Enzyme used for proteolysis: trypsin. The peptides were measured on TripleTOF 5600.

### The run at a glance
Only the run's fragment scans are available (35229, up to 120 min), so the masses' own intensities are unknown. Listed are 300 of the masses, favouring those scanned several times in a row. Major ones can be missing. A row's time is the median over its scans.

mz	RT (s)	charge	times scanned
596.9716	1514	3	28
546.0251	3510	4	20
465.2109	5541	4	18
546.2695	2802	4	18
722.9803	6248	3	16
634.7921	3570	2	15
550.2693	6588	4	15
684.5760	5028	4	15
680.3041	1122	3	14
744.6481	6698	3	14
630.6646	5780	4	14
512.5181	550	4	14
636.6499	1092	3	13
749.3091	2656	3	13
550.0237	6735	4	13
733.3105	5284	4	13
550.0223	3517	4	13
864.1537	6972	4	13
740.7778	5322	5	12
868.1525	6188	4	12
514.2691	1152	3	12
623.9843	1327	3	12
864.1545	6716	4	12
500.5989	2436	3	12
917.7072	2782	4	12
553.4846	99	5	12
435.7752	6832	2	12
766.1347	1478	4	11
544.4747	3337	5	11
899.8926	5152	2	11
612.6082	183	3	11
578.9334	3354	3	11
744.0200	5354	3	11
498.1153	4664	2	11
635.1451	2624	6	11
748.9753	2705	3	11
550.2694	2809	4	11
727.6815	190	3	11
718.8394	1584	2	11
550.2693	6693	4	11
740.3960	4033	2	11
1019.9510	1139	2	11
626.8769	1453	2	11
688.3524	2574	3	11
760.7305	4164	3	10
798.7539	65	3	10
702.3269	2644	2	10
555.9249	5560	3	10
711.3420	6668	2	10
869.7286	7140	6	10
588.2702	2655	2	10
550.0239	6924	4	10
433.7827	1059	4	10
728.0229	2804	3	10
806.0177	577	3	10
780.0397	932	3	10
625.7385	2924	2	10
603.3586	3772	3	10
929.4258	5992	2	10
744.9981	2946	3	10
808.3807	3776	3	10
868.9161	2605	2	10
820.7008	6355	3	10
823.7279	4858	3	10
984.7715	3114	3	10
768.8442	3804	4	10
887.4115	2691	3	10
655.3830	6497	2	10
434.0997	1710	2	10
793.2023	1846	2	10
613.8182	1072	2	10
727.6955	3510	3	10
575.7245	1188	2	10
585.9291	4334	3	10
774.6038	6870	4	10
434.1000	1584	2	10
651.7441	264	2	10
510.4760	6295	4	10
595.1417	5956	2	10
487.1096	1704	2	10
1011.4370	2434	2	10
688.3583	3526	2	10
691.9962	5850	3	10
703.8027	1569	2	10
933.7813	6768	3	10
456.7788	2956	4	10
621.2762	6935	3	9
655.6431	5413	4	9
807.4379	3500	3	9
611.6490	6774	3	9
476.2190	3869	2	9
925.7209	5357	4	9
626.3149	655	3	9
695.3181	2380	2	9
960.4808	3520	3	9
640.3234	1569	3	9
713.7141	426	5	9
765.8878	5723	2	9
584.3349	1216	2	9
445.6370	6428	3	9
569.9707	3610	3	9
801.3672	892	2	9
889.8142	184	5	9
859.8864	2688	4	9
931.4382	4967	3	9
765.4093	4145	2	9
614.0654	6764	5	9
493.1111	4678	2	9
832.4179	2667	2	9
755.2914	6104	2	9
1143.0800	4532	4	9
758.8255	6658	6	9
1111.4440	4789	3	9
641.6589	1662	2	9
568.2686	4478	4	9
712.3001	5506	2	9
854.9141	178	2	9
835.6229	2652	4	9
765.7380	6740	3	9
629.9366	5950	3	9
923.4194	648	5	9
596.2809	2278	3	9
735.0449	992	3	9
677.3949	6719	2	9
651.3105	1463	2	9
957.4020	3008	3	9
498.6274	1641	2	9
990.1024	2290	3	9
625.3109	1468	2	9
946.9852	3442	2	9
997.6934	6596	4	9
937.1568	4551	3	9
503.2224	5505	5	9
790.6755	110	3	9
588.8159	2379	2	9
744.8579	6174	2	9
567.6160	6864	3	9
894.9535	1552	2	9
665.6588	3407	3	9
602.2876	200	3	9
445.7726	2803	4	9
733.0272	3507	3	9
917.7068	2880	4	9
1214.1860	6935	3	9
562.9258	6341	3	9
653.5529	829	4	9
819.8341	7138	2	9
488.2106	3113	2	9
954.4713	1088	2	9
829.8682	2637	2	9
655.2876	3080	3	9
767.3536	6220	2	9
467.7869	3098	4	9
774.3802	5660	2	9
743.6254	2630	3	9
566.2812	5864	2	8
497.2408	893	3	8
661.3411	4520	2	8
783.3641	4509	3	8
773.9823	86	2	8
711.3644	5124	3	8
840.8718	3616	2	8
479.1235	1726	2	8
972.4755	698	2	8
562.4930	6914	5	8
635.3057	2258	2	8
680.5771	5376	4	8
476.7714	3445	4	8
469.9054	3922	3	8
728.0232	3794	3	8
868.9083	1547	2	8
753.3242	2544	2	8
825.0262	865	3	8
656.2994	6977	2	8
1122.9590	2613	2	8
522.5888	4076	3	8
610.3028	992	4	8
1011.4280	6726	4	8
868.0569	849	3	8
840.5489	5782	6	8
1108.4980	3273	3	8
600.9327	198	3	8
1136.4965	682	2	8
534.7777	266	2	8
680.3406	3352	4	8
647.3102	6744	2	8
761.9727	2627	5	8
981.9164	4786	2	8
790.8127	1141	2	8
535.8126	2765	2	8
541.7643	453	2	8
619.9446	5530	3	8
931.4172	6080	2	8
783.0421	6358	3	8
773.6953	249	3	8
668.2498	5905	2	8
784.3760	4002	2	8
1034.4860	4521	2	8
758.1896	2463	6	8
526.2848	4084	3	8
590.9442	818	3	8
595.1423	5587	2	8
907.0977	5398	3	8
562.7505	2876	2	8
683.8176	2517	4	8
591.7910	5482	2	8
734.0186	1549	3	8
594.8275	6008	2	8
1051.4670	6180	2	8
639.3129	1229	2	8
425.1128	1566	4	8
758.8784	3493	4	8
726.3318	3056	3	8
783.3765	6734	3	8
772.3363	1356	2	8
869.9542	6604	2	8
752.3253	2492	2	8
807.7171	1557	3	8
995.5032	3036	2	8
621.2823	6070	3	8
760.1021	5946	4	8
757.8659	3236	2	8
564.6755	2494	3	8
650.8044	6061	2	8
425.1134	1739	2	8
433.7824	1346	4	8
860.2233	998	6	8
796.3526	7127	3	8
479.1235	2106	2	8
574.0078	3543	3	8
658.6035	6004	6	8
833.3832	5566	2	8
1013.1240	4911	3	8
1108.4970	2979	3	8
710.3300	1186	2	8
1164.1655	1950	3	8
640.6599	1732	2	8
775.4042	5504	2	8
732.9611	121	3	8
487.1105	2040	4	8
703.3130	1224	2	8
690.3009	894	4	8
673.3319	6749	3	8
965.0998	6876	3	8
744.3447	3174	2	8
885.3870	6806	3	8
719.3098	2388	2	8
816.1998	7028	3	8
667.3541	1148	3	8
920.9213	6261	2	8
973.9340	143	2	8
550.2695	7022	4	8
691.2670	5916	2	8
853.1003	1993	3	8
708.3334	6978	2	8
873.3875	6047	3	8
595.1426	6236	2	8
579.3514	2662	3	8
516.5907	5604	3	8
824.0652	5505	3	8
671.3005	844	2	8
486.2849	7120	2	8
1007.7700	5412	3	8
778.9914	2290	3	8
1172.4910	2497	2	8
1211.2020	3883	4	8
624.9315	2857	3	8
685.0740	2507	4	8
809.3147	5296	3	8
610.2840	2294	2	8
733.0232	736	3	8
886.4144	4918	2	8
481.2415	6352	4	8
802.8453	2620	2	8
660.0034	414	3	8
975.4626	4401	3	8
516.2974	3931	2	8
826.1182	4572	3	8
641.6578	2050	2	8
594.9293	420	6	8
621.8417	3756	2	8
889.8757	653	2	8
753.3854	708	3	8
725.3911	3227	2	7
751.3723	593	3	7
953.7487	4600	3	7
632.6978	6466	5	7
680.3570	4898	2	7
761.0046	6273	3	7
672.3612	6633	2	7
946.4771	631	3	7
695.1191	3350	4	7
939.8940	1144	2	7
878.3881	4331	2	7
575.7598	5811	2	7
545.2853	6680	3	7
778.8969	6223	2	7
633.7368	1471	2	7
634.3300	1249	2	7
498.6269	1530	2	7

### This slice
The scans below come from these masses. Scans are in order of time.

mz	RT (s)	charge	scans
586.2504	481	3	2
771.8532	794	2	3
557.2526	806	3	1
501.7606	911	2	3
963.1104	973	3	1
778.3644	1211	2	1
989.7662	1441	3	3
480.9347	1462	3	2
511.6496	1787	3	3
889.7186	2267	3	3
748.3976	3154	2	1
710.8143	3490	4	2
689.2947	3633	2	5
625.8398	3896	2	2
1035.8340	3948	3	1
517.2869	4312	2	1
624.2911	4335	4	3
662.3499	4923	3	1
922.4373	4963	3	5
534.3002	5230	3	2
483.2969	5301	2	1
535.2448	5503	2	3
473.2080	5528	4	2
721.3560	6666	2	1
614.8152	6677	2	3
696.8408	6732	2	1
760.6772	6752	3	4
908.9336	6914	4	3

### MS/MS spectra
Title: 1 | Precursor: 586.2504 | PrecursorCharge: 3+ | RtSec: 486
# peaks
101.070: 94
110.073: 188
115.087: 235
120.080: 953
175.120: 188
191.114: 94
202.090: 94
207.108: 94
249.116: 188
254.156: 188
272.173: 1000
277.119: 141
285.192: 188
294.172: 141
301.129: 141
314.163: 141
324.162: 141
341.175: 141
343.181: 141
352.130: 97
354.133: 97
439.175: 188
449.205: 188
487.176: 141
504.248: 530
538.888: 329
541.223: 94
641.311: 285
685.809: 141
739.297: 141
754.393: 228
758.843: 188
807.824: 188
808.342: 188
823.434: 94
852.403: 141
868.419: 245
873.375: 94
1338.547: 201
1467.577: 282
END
Possible sequences:
1. AAFEDQENIHYS[Phospho]PR, probability 50%
2. AAFEDQENLHYS[Phospho]PR, probability 50%
I/L variants: identical fragment masses.
Interpreted peaks, assuming the first: y1 175.120, y2 272.173, y3 439.175, y5 739.297, y10 1338.547, y11 1467.577, y12(2+) 807.824, y4-H3PO4 504.248, y5-H3PO4 641.311, y6-H3PO4 754.393, y12-H3PO4(2+) 758.843, a2 115.087, int. FE 277.119, int. HY 301.129, Q immonium 101.070, H immonium 110.073, F immonium 120.080

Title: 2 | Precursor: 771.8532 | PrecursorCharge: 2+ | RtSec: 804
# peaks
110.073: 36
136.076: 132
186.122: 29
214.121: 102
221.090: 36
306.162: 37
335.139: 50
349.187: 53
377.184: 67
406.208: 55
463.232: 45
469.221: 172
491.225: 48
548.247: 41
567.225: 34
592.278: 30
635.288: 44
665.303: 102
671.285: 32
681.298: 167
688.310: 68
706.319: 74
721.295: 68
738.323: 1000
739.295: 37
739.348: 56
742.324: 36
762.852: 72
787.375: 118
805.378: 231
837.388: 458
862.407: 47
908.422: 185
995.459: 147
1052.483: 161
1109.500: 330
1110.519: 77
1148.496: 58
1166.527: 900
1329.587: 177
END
Possible sequences:
1. GGVYGGGSAVGPDYMR, probability 99%
Interpreted peaks: y2 306.162, y3 469.221, y5 681.298, y6 738.323, y7 837.388, y8 908.422, y9 995.459, y10 1052.483, y11 1109.500, y12 1166.527, y13 1329.587, y13(2+) 665.303, b3 214.121, b4 377.184, b6 491.225, b7 548.247, b8 635.288, b9 706.319, b10 805.378, b11 862.407, y4-NH3 567.225, y6-NH3 721.295, y12-H2O 1148.496, b9-H2O 688.310, b10-H2O 787.375, a3 186.122, a4 349.187, a6 463.232, parent-H2O(2+) 762.852, int. YG 221.090, Y immonium 136.076

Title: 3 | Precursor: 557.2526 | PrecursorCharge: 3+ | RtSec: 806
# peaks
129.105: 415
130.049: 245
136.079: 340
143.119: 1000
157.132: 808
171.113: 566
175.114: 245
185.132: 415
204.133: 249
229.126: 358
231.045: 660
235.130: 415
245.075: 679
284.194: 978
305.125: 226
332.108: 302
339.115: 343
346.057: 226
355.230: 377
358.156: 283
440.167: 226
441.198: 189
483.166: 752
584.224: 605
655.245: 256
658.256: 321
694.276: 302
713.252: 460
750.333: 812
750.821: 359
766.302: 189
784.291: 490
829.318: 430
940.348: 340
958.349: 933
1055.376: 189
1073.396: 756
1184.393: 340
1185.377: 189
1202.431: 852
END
Possible sequences:
1. GILAIDESSATC[Glutathione]GK, probability 90%
Interpreted peaks: y2 204.133, y4 713.252, y5 784.291, y7 958.349, y9 1202.431, y10(2+) 658.256, y12(2+) 750.333, b2 171.113, b3 284.194, b4 355.230, y7-H2O 940.348, y9-H2O 1184.393, y9-NH3 1185.377, a2 143.119, int. DE 245.075, int. DES 332.108, int. IDE 358.156

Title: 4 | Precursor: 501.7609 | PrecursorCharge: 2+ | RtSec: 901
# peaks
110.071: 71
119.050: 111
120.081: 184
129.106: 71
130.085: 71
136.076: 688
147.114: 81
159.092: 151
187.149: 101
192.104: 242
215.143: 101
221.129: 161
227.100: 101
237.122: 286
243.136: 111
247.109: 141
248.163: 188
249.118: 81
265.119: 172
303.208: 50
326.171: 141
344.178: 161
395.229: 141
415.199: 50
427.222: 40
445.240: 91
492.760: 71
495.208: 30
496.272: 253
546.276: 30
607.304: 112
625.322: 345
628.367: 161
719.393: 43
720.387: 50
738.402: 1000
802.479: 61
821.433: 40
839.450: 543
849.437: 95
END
Possible sequences:
1. YTIETFTK, probability 99%
Interpreted peaks: y1 147.114, y2 248.163, y3 395.229, y4 496.272, y5 625.322, y6 738.402, y7 839.450, b2 265.119, y1-NH3 130.085, y5-H2O 607.304, y6-H2O 720.387, y7-H2O 821.433, b2-H2O 247.109, a2 237.122, parent-H2O(2+) 492.760, int. IE 243.136, F immonium 120.081, Y immonium 136.076

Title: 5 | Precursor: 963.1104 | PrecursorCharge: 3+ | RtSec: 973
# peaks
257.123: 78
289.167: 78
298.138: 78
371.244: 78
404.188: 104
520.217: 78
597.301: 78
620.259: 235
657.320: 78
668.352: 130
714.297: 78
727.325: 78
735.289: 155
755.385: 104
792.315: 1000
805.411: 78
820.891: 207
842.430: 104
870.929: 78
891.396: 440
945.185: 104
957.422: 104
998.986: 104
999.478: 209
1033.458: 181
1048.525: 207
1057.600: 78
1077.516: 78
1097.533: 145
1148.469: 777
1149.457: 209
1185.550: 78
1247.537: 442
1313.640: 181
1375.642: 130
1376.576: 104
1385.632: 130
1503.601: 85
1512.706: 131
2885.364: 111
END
Possible sequences:
1. KIEPEASSPSASEAQQVDAAVGDTDDNR, probability 99%
Interpreted peaks: y2 289.167, y3 404.188, y5 620.259, y6 735.289, y7 792.315, y8 891.396, y10 1033.458, y11 1148.469, y12 1247.537, b6 668.352, b7 755.385, b8 842.430, b11 1097.533, b13 1313.640, b13(2+) 657.320, b15 1512.706, b16(2+) 820.891, b20(2+) 998.986, b21(2+) 1048.525, parent-NH3(3+) 957.422, int. QQ 257.123, int. PEA 298.138

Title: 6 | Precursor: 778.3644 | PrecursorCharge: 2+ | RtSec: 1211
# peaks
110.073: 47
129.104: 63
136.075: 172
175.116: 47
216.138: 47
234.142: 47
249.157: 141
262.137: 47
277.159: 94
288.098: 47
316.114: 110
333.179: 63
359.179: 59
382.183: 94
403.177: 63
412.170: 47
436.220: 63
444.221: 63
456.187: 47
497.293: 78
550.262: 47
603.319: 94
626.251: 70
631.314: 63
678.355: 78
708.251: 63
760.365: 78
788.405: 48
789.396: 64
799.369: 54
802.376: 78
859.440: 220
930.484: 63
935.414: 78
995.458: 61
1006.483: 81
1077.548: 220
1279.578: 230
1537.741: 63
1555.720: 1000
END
Possible sequences:
1. DEAYFAANAAAQASR, probability 90%
Interpreted peaks: y1 175.116, y6 603.319, y8 788.405, y9 859.440, y10 930.484, y11 1077.548, b3 316.114, b5 626.251, y4-NH3 444.221, parent 1555.720, Y immonium 136.075

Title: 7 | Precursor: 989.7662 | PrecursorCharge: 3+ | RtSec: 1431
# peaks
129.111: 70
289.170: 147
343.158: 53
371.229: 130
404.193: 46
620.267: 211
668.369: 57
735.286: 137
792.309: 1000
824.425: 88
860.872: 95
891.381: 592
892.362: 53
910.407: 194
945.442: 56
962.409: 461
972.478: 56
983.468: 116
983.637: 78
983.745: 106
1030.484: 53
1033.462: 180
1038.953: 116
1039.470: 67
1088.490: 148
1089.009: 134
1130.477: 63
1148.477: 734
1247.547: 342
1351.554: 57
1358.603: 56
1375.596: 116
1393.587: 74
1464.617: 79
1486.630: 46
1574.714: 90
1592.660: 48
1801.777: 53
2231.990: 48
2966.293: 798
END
Compared with scan 5, the neutral mass is about 79.97 Da heavier. Recurring here: scan 5's y3, y5, y6, y7, y8, y10, y11 and y12. Moved by the same mass, divided by the ion's charge: that scan's b13 to 1393.587, b15 to 1592.660, b16(2+) to 860.872, b20(2+) to 1038.953, b21(2+) to 1088.490.
Possible sequences:
1. KIEPEASS[Phospho]PSASEAQQVDAAVGDTDDNR, probability 65%
2. KIEPEAS[Phospho]SPSASEAQQVDAAVGDTDDNR, probability 20%
3. KIEPEASSPS[Phospho]ASEAQQVDAAVGDTDDNR, probability 10%
Positional isomers that this scan does not fully resolve.
Interpreted peaks, assuming the first: y3 404.193, y5 620.267, y6 735.286, y7 792.309, y8 891.381, y9 962.409, y10 1033.462, y11 1148.477, y12 1247.547, y13 1375.596, y15 1574.714, b3 371.229, b6 668.369, b13 1393.587, b14 1464.617, b15 1592.660, b16(2+) 860.872, b17(2+) 910.407, b20(2+) 1038.953, b21(2+) 1088.490, y11-H2O 1130.477, y13-NH3 1358.603, y14-NH3 1486.630, b8-H3PO4 824.425, b17-H2O 1801.777, parent-H2O(3+) 983.745, int. QVD 343.158

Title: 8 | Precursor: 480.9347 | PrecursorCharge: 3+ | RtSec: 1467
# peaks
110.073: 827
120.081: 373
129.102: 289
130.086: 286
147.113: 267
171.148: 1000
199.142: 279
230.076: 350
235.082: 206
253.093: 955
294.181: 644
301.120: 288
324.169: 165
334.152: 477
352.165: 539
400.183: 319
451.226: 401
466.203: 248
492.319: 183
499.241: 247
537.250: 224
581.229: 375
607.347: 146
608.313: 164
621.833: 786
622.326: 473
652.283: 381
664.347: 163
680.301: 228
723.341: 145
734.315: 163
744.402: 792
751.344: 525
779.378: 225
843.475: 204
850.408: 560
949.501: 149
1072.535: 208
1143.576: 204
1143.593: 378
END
Possible sequences:
1. VVVADNVHDVVFK, probability 99%
Interpreted peaks: y1 147.113, y2 294.181, y4 492.319, y5 607.347, y6 744.402, y7 843.475, y9 1072.535, y10 1143.576, y11(2+) 621.833, b2 199.142, y1-H2O 129.102, y1-NH3 130.086, a2 171.148, int. DN 230.076, int. HD 253.093, int. VHD 352.165, int. VADN 400.183, int. DNVH 466.203, H immonium 110.073, F immonium 120.081

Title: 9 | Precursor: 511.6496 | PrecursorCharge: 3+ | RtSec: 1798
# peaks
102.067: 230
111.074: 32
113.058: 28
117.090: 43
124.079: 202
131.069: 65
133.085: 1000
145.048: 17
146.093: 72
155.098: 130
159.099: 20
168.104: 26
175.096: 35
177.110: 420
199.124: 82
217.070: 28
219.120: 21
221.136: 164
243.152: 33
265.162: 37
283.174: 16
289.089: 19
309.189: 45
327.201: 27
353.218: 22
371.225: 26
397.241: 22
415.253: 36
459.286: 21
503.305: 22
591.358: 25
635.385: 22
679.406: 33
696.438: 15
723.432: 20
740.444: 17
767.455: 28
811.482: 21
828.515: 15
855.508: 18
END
Possible sequences: not identified

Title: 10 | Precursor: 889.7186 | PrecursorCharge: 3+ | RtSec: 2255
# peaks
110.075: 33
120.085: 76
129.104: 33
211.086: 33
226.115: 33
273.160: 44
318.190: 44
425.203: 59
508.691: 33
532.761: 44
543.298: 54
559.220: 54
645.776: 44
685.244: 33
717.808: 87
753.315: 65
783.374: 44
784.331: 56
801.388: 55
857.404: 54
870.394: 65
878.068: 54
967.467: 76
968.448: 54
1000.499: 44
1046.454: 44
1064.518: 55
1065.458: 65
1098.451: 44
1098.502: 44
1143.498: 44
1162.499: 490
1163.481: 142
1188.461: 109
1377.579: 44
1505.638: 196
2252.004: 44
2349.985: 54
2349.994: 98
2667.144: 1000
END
Possible sequences:
1. LGFPQGNSM[Oxidation]DWQGAPPS[Phospho]PSSHVM[Oxidation]K, probability 65%
2. LGFPQGNSM[Oxidation]DWQGAPPSPSS[Phospho]HVM[Oxidation]K, probability 10%
3. LGFPQGNSM[Oxidation]DWQGAPPSPS[Phospho]SHVM[Oxidation]K, probability 10%
Positional isomers that this scan does not fully resolve.
Interpreted peaks, assuming the first: y9 1065.458, y10 1162.499, y12(2+) 645.776, y21 2349.985, b5 543.298, b8 801.388, b12 1377.579, b14 1505.638, y1-H2O 129.104, y9-H3PO4 967.467, y10-H3PO4 1064.518, y10-CH4SO 1098.502, y10-H3PO4(2+) 532.761, y21-H3PO4 2252.004, b8-H2O 783.374, parent 2667.144

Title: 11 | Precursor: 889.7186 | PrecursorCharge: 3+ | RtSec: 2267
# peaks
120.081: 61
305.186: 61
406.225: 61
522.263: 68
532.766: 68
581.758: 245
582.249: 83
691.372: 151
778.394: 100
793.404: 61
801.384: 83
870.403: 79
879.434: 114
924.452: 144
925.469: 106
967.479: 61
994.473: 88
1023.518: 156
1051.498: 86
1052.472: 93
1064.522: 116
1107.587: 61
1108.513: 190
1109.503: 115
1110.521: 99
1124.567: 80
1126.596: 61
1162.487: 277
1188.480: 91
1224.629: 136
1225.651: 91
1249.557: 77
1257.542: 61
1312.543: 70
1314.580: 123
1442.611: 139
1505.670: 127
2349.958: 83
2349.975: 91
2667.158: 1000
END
Possible sequences:
1. LGFPQGNSM[Oxidation]DWQGAPPS[Phospho]PSSHVM[Oxidation]K, probability 55%
Interpreted peaks: y10 1162.487, y10(2+) 581.758, y21 2349.958, b8 801.384, b14 1505.670, y8-H3PO4 870.403, y9-H3PO4 967.479, y10-H3PO4 1064.522, y10-H3PO4(2+) 532.766, F immonium 120.081
Probable second peptide in the scan: AVSREAYFVTVEGM[Oxidation]GGDSTGLDTSAK, charge 3, m/z 888.75; its peaks: y9 879.434, b8 924.452, y10 994.473, b9 1023.518, y12 1108.513, b10 1124.567

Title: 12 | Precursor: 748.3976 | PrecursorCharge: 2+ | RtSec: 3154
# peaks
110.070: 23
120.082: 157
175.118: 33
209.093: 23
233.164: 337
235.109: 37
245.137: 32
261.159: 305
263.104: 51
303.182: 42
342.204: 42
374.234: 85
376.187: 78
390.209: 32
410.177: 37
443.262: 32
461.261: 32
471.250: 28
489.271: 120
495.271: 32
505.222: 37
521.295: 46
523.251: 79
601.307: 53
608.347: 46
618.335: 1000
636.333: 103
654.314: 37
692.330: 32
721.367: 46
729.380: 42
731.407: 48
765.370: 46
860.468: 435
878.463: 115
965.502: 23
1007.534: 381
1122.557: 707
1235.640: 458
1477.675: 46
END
Possible sequences:
1. FLIDFLEPFAQR, probability 99%
Interpreted peaks: y1 175.118, y5 618.335, y7 860.468, y8 1007.534, y9 1122.557, y10 1235.640, b2 261.159, b4 489.271, b5 636.333, b7 878.463, y5-NH3 601.307, b6-H2O 731.407, a2 233.164, a5 608.347, int. DF-CO 235.109, int. DF 263.104, int. LID 342.204, int. IDF 376.187, F immonium 120.082

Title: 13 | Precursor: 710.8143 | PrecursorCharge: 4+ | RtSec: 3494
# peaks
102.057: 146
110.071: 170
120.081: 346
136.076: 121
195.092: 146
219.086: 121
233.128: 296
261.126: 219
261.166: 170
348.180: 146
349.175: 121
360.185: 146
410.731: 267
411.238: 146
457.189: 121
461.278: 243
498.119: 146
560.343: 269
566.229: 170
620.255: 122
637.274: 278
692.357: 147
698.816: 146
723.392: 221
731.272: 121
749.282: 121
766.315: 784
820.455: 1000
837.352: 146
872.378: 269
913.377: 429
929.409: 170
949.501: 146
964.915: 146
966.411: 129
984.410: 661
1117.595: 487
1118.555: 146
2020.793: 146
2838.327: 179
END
Possible sequences:
1. GHQENAEFALAM[Oxidation]C[Glutathione]PAEPYVLSGGK, probability 85%
Interpreted peaks: y5 461.278, y6 560.343, y7 723.392, y8 820.455, y8(2+) 410.731, y9 949.501, y11 1117.595, y14(2+) 872.378, b5 566.229, b6 637.274, b7 766.315, b8 913.377, b8(2+) 457.189, b9 984.410, b16 2020.793, b7-NH3 749.282, b9-H2O 966.411, int. PY-CO 233.128, int. PY 261.126, E immonium 102.057, H immonium 110.071, F immonium 120.081, Y immonium 136.076

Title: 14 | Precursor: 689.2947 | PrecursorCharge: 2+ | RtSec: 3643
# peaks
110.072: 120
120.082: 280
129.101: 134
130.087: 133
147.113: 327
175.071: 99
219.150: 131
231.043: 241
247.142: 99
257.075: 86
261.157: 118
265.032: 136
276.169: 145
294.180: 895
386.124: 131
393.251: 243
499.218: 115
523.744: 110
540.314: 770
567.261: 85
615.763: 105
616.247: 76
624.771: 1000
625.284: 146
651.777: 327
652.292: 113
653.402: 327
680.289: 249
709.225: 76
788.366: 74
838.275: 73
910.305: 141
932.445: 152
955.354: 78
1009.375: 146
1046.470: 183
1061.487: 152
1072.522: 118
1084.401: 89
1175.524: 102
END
Possible sequences:
1. DSNC[Glutathione]IFVFK, probability 90%
Interpreted peaks: y1 147.113, y2 294.180, y3 393.251, y4 540.314, y5 653.402, y6 1061.487, y7 1175.524, b5 838.275, b7 1084.401, y1-H2O 129.101, y1-NH3 130.087, y2-H2O 276.169, a2 175.071, parent-H2O(2+) 680.289, int. FV-CO 219.150, int. FV 247.142, F immonium 120.082

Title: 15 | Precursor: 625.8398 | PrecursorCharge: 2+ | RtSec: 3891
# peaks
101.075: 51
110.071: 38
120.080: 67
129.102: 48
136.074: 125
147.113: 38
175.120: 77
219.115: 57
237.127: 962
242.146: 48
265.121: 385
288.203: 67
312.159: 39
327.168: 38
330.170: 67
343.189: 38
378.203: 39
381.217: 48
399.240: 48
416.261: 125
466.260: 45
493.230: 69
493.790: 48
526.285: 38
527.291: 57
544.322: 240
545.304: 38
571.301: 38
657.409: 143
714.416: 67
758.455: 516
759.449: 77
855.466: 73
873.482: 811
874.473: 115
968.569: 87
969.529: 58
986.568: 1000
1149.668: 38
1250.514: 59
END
Possible sequences:
1. TYLDTLQQLR, probability 99%
Interpreted peaks: y1 175.120, y2 288.203, y3 416.261, y4 544.322, y5 657.409, y6 758.455, y7 873.482, y8 986.568, y8(2+) 493.790, b2 265.121, b3 378.203, b4 493.230, y3-NH3 399.240, y4-NH3 527.291, y7-H2O 855.466, y8-H2O 968.569, y8-NH3 969.529, a2 237.127, int. LDT-H2O 312.159, int. LDT 330.170, Y immonium 136.074

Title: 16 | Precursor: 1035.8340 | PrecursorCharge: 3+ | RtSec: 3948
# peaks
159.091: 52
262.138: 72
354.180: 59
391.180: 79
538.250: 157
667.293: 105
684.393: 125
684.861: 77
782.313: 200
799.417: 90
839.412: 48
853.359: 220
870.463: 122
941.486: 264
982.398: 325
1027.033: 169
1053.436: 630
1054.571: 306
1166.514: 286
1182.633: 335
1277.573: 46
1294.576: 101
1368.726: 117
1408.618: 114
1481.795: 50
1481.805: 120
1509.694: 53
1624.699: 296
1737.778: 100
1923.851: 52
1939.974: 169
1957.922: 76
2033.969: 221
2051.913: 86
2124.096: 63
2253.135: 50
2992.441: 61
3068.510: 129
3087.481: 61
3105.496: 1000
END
Possible sequences:
1. KIEEAIDAAIQWLDTNQLAEADEFEDK, probability 99%
Interpreted peaks: y2 262.138, y3 391.180, y4 538.250, y5 667.293, y6 782.313, y7 853.359, y8 982.398, y9 1053.436, y10 1166.514, y11 1294.576, y12 1408.618, y14 1624.699, y15 1737.778, y16 1923.851, y17 2051.913, b6 684.393, b7 799.417, b8 870.463, b9 941.486, b10 1054.571, b11 1182.633, b12 1368.726, b12(2+) 684.861, b13 1481.805, b17 1939.974, b18(2+) 1027.033, b19 2124.096, b20 2253.135, parent 3105.496, W immonium 159.091

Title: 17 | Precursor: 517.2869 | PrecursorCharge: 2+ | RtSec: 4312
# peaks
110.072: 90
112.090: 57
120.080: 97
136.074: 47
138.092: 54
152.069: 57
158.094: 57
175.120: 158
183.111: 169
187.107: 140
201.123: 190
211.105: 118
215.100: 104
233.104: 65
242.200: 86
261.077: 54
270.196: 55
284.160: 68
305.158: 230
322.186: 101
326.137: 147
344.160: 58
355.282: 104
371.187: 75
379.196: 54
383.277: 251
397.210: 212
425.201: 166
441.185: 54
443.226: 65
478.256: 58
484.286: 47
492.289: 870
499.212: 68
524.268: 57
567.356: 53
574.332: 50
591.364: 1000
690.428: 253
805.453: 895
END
Possible sequences:
1. EVDVVGIFR, probability 99%
Interpreted peaks: y1 175.120, y2 322.186, y4 492.289, y5 591.364, y6 690.428, y7 805.453, y1-NH3 158.094, y2-NH3 305.158, y5-NH3 574.332, b2-H2O 211.105, b3-H2O 326.137, b4-H2O 425.201, b5-H2O 524.268, a2 201.123, int. VD-CO 187.107, int. VD 215.100, F immonium 120.080

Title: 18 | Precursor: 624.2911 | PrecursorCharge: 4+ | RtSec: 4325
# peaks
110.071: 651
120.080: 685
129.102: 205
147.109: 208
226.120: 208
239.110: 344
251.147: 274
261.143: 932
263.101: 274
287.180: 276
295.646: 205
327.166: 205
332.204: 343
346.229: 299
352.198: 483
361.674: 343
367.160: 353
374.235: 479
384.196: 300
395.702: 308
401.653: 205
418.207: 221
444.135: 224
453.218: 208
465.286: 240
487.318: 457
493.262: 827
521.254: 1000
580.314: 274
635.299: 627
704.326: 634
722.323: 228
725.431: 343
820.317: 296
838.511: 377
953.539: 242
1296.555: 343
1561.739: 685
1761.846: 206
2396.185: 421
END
Possible sequences:
1. RSAS[Phospho]HNSLSGSDDFDLTHLLNK, probability 50%
2. RS[Phospho]ASHNSLSGSDDFDLTHLLNK, probability 40%
Positional isomers that this scan does not fully resolve.
Interpreted peaks, assuming the first: y3 374.235, y4 487.318, y6 725.431, y7 838.511, y8 953.539, y14 1561.739, y14(3+) 521.254, y16 1761.846, b7 820.317, y1-H2O 129.102, b4-H3PO4 384.196, b6-H3PO4 635.299, b7-H3PO4 722.323, b7-H3PO4(2+) 361.674, b7-H2O(2+) 401.653, b8-H3PO4(2+) 418.207, b13-H3PO4 1296.555, a3 287.180, int. HL 251.147, int. DF 263.101, int. LTH 352.198, H immonium 110.071, F immonium 120.080

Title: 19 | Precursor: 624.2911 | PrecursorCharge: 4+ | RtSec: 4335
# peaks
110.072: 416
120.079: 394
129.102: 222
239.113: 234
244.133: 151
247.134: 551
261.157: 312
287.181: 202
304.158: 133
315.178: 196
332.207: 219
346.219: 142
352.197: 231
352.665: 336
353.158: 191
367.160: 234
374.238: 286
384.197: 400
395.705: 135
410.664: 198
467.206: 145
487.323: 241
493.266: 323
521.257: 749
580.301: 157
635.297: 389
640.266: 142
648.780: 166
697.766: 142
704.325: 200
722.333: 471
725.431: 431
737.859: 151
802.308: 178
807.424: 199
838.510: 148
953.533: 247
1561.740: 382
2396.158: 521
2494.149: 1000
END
Possible sequences:
1. RSAS[Phospho]HNSLSGSDDFDLTHLLNK, probability 90%
2. RS[Phospho]ASHNSLSGSDDFDLTHLLNK, probability 10%
Positional isomers that this scan does not fully resolve.
Interpreted peaks, assuming the first: y2 261.157, y3 374.238, y4 487.323, y6 725.431, y7 838.510, y8 953.533, y13(2+) 737.859, y14 1561.740, y14(3+) 521.257, b3 315.178, b7(2+) 410.664, b8(2+) 467.206, b12(2+) 640.266, b13(2+) 697.766, y1-H2O 129.102, y2-NH3 244.133, b4-H3PO4 384.197, b6-H3PO4 635.297, b7-H3PO4 722.333, b7-H2O 802.308, b13-H3PO4(2+) 648.780, a3 287.181, parent 2494.149, int. TH 239.113, int. LTH 352.197, H immonium 110.072, F immonium 120.079

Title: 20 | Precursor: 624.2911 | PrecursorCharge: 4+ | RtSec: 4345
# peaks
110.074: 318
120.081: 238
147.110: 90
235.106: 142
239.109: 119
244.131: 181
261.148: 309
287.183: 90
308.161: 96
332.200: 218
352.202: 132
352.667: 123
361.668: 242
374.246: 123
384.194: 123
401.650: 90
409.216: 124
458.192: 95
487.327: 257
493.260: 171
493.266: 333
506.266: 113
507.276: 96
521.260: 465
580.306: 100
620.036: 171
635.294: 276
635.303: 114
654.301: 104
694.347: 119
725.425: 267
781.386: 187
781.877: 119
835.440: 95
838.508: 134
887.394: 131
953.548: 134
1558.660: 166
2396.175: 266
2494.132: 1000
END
Possible sequences:
1. RSAS[Phospho]HNSLSGSDDFDLTHLLNK, probability 45%
2. RS[Phospho]ASHNSLSGSDDFDLTHLLNK, probability 40%
Positional isomers that this scan does not fully resolve.
Interpreted peaks, assuming the first: y1 147.110, y3 374.246, y4 487.327, y6 725.425, y7 838.508, y8 953.548, y14(2+) 781.386, y14(3+) 521.260, y2-NH3 244.131, b4-H3PO4 384.194, b6-H3PO4 635.303, b7-H3PO4(2+) 361.668, b7-H2O(2+) 401.650, b8-H2O(2+) 458.192, b15-H3PO4 1558.660, a3 287.183, parent-NH3(4+) 620.036, int. LTH 352.202, H immonium 110.074, F immonium 120.081

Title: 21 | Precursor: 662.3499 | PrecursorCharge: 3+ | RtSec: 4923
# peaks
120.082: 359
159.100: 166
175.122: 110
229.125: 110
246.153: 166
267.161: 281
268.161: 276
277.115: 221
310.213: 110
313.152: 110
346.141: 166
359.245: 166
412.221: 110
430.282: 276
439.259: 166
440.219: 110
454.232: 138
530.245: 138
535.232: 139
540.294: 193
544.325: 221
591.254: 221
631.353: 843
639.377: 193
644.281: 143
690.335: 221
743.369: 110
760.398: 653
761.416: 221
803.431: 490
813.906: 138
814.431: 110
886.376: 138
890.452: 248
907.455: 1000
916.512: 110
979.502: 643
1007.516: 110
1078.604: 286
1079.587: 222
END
Possible sequences:
1. VPVLETPDGAVFESNAIAR, probability 98%
Interpreted peaks: y1 175.122, y2 246.153, y3 359.245, y4 430.282, y5 544.325, y6 631.353, y7 760.398, y8 907.455, y8(2+) 454.232, b6 639.377, b10 979.502, y7-NH3 743.369, b9-H2O 890.452, int. PVL 310.213, int. PVLE 439.259, int. PDGAV 440.219, F immonium 120.082

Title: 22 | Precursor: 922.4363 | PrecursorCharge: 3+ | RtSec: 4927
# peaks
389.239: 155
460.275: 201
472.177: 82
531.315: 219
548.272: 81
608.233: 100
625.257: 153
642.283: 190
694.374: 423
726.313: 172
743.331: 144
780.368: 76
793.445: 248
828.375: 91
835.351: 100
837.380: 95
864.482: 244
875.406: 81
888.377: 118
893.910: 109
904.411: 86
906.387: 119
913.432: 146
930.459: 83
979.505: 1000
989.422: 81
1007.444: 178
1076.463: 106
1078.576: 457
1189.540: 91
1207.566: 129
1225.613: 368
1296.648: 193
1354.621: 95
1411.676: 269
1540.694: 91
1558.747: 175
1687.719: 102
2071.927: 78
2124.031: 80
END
Possible sequences:
1. DQNNGLTYTSLFDAM[Oxidation]VDAVYAALEK, probability 99%
Interpreted peaks: y3 389.239, y4 460.275, y5 531.315, y6 694.374, y7 793.445, y8 864.482, y9 979.505, y10 1078.576, y11 1225.613, y12 1296.648, y13 1411.676, y14 1558.747, y17(2+) 930.459, y19 2124.031, b4 472.177, b6 642.283, b7 743.331, b8 906.387, b9 1007.444, b11 1207.566, b12 1354.621, b14 1540.694, b15 1687.719, b19 2071.927, b6-NH3 625.257, b7-NH3 726.313, b8-H2O 888.377, b9-H2O 989.422, b10-H2O 1076.463, b11-H2O 1189.540

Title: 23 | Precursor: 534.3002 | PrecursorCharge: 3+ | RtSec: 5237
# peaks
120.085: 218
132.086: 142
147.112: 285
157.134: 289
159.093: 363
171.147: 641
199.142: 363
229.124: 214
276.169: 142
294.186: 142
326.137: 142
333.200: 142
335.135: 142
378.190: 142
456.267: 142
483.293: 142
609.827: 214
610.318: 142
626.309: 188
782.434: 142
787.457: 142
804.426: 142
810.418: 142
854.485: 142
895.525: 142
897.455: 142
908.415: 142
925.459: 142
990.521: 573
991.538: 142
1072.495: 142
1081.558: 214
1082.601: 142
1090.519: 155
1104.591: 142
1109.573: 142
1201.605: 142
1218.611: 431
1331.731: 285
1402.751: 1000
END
Possible sequences:
1. VVAIDLADRPAWFK, probability 90%
Interpreted peaks: y1 147.112, y2 294.186, y8 990.521, y10 1218.611, y10(2+) 609.827, y11 1331.731, y12 1402.751, b2 199.142, y2-H2O 276.169, y10-NH3 1201.605, b11-NH3 1104.591, a2 171.147, W immonium 159.093

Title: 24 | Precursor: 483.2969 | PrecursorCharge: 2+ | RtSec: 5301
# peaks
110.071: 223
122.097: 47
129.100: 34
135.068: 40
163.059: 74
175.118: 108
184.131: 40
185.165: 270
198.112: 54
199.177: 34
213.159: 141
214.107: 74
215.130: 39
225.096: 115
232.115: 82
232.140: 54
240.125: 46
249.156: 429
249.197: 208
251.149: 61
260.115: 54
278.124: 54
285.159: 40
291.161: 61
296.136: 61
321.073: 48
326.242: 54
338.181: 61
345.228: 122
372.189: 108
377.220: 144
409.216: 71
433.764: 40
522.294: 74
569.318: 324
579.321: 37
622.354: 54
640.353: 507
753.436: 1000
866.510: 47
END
Possible sequences:
1. VILASHLGR, probability 99%
Interpreted peaks: y1 175.118, y2 232.140, y3 345.228, y5 569.318, y5(2+) 285.159, y6 640.353, y7 753.436, y7(2+) 377.220, y8 866.510, y8(2+) 433.764, b2 213.159, b3 326.242, a2 185.165, int. SH 225.096, int. HL 251.149, int. ASH-H2O 278.124, int. ASH 296.136, int. SHL 338.181, int. LASH 409.216, H immonium 110.071

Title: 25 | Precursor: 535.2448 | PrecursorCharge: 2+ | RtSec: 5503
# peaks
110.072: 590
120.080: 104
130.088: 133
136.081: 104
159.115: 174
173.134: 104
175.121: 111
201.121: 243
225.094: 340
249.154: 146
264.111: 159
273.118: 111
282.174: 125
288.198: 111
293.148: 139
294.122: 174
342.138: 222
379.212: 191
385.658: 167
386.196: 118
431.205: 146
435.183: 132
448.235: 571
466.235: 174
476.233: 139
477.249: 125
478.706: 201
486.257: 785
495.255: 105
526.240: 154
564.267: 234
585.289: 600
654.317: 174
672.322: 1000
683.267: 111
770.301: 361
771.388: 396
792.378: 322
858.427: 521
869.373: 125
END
Possible sequences:
1. LSVSHS[Phospho]FGR, probability 99%
Interpreted peaks: y1 175.121, y3 379.212, y5 683.267, y5(2+) 342.138, y6 770.301, y6(2+) 385.658, y7 869.373, y7(2+) 435.183, y8(2+) 478.706, b2 201.121, y4-H3PO4 448.235, y5-H3PO4 585.289, y5-H3PO4(2+) 293.148, y6-H3PO4 672.322, y7-H3PO4 771.388, y7-H3PO4(2+) 386.196, y8-H3PO4 858.427, parent-H3PO4(2+) 486.257, parent-H2O(2+) 526.240, H immonium 110.072, F immonium 120.080

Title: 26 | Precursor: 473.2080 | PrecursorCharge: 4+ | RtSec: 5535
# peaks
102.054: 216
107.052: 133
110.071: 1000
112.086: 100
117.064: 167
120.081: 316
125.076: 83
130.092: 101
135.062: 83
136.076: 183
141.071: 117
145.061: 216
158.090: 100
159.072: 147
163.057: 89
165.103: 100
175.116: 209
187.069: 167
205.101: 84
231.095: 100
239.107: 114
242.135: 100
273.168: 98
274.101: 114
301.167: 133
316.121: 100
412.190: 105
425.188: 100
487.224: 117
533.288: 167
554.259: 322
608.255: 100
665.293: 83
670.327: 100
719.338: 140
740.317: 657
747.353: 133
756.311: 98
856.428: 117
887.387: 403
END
Possible sequences: unknown

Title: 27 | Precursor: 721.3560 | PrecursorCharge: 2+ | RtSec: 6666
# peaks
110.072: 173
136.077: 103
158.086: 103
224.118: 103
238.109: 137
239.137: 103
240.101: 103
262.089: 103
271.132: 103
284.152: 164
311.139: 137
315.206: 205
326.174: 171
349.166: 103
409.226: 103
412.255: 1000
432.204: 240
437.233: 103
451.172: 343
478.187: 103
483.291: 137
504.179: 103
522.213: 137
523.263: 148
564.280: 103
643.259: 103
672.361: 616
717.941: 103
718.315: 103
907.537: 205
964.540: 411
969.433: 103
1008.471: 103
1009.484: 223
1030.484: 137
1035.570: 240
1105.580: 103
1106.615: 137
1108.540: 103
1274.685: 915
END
Possible sequences:
1. PS[Phospho]AAAGPVEVAPPAK, probability 99%
Interpreted peaks: y3 315.206, y4 412.255, y5 483.291, y9 907.537, y10 964.540, y11 1035.570, y12 1106.615, parent-H3PO4(2+) 672.361

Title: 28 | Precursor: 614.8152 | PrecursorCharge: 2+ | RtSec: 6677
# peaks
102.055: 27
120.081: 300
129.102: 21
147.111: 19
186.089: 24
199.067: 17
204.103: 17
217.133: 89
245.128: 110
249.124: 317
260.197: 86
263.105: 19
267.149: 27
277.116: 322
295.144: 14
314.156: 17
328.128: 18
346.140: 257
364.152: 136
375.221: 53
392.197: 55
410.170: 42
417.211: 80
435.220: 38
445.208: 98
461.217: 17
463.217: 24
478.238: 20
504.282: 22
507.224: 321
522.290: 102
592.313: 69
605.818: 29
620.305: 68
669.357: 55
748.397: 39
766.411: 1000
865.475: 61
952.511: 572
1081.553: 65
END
Possible sequences:
1. FESVPFFDLK, probability 99%
Interpreted peaks: y1 147.111, y2 260.197, y3 375.221, y4 522.290, y5 669.357, y6 766.411, y7 865.475, y8 952.511, y9 1081.553, b2 277.116, b3 364.152, b4 463.217, y1-H2O 129.102, y4-H2O 504.282, y6-H2O 748.397, b3-H2O 346.140, b4-H2O 445.208, a2 249.124, a4 435.220, int. PF-CO 217.133, int. PF 245.128, int. FF-CO 267.149, int. FF 295.144, int. PFF 392.197, int. FFD 410.170, int. PFFD 507.224, int. PFFDL 620.305, E immonium 102.055, F immonium 120.081

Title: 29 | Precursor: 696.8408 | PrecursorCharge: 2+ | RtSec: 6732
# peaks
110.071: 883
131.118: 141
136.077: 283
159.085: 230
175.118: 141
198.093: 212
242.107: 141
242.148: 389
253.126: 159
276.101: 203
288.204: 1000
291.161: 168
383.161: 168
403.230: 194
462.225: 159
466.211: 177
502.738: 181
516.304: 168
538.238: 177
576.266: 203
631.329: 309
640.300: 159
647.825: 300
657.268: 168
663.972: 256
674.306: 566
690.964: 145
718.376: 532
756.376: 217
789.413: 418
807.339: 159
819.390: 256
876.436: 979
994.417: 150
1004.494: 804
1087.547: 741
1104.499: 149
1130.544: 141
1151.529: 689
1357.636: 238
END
Possible sequences:
1. LQM[Oxidation]QSASDLDLR, probability 99%
Interpreted peaks: y1 175.118, y2 288.204, y3 403.230, y4 516.304, y5 631.329, y6 718.376, y7 789.413, y8 876.436, y9 1004.494, y10 1151.529, y10(2+) 576.266, y11(2+) 640.300, b2 242.148, int. QM[Oxidation] 276.101

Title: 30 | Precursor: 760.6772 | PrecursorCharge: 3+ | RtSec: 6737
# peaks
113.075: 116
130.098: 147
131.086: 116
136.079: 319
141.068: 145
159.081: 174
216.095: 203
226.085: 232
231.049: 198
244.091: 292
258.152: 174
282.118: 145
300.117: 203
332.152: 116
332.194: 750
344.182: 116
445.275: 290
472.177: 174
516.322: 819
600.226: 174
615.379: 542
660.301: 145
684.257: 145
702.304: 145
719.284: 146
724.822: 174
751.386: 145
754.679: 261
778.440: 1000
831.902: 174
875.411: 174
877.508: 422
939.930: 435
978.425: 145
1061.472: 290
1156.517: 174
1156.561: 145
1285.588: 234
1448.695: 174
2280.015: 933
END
Possible sequences:
1. GTNESETLYC[Glutathione]VYVAIGQK, probability 90%
Interpreted peaks: y3 332.194, y4 445.275, y5 516.322, y6 615.379, y7 778.440, y8 877.508, y9 1285.588, y10(2+) 724.822, y12(2+) 831.902, y14(2+) 939.930, y16(2+) 1061.472, b7 719.284, b2-H2O 141.068, b6-H2O 600.226, parent-H2O(3+) 754.679, parent 2280.015, int. NE 244.091, int. ETL 344.182

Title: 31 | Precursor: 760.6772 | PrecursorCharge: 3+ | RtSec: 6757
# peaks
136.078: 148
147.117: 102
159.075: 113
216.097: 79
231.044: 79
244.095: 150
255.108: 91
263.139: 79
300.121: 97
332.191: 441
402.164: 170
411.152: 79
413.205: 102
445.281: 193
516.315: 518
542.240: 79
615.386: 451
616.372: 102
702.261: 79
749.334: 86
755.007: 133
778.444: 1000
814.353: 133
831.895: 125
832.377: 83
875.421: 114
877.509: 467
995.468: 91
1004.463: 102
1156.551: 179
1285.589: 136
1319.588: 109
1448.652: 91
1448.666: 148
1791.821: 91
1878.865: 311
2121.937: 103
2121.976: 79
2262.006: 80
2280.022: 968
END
The same precursor as scan 30 and at about the same time. Shared peaks include that scan's y3, y4, y5, y6, y7, y8, y9 and y12(2+).
Possible sequences:
1. GTNESETLYC[Glutathione]VYVAIGQK, probability 90%
Interpreted peaks: y3 332.191, y4 445.281, y5 516.315, y6 615.386, y7 778.444, y8 877.509, y9 1285.589, y10 1448.652, y12(2+) 831.895, y13 1791.821, y14 1878.865, y15(2+) 1004.463, y16 2121.937, b2 159.075, b4 402.164, b8 832.377, y15-H2O(2+) 995.468, b3-H2O 255.108, b7-NH3 702.261, b8-H2O 814.353, parent-NH3(3+) 755.007, parent 2280.022, int. TN 216.097, int. VY 263.139, Y immonium 136.078

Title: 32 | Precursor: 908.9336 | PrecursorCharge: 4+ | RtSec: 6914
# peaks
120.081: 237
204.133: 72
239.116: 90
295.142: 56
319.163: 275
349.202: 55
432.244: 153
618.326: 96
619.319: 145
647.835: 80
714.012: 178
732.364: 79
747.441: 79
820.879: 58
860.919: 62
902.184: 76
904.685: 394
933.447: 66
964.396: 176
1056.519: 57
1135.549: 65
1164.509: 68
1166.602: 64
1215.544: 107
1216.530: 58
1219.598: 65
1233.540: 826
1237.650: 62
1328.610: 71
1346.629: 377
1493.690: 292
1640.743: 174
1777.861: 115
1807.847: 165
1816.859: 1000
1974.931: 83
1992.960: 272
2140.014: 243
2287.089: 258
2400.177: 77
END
Possible sequences: no confident match

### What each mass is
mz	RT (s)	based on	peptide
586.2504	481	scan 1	AAFEDQENIHYS[Phospho]PR (I or L uncertain)
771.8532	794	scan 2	GGVYGGGSAVGPDYMR
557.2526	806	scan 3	GILAIDESSATC[Glutathione]GK
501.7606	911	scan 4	YTIETFTK
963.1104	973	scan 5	KIEPEASSPSASEAQQVDAAVGDTDDNR
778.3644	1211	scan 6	DEAYFAANAAAQASR
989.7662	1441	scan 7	KIEPEASS[Phospho]PSASEAQQVDAAVGDTDDNR (site uncertain)
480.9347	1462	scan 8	VVVADNVHDVVFK
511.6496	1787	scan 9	unknown
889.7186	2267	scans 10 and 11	LGFPQGNSM[Oxidation]DWQGAPPS[Phospho]PSSHVM[Oxidation]K (site uncertain)
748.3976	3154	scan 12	FLIDFLEPFAQR
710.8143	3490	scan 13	GHQENAEFALAM[Oxidation]C[Glutathione]PAEPYVLSGGK
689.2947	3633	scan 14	DSNC[Glutathione]IFVFK
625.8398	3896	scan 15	TYLDTLQQLR
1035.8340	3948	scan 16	KIEEAIDAAIQWLDTNQLAEADEFEDK
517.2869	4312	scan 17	EVDVVGIFR
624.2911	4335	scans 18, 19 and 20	RSAS[Phospho]HNSLSGSDDFDLTHLLNK (site uncertain)
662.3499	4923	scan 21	VPVLETPDGAVFESNAIAR
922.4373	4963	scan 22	DQNNGLTYTSLFDAM[Oxidation]VDAVYAALEK
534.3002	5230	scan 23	VVAIDLADRPAWFK
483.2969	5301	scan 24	VILASHLGR
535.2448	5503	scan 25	LSVSHS[Phospho]FGR
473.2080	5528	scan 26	unknown
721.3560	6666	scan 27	PS[Phospho]AAAGPVEVAPPAK
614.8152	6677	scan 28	FESVPFFDLK
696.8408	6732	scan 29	LQM[Oxidation]QSASDLDLR
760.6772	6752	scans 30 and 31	GTNESETLYC[Glutathione]VYVAIGQK
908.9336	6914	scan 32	unknown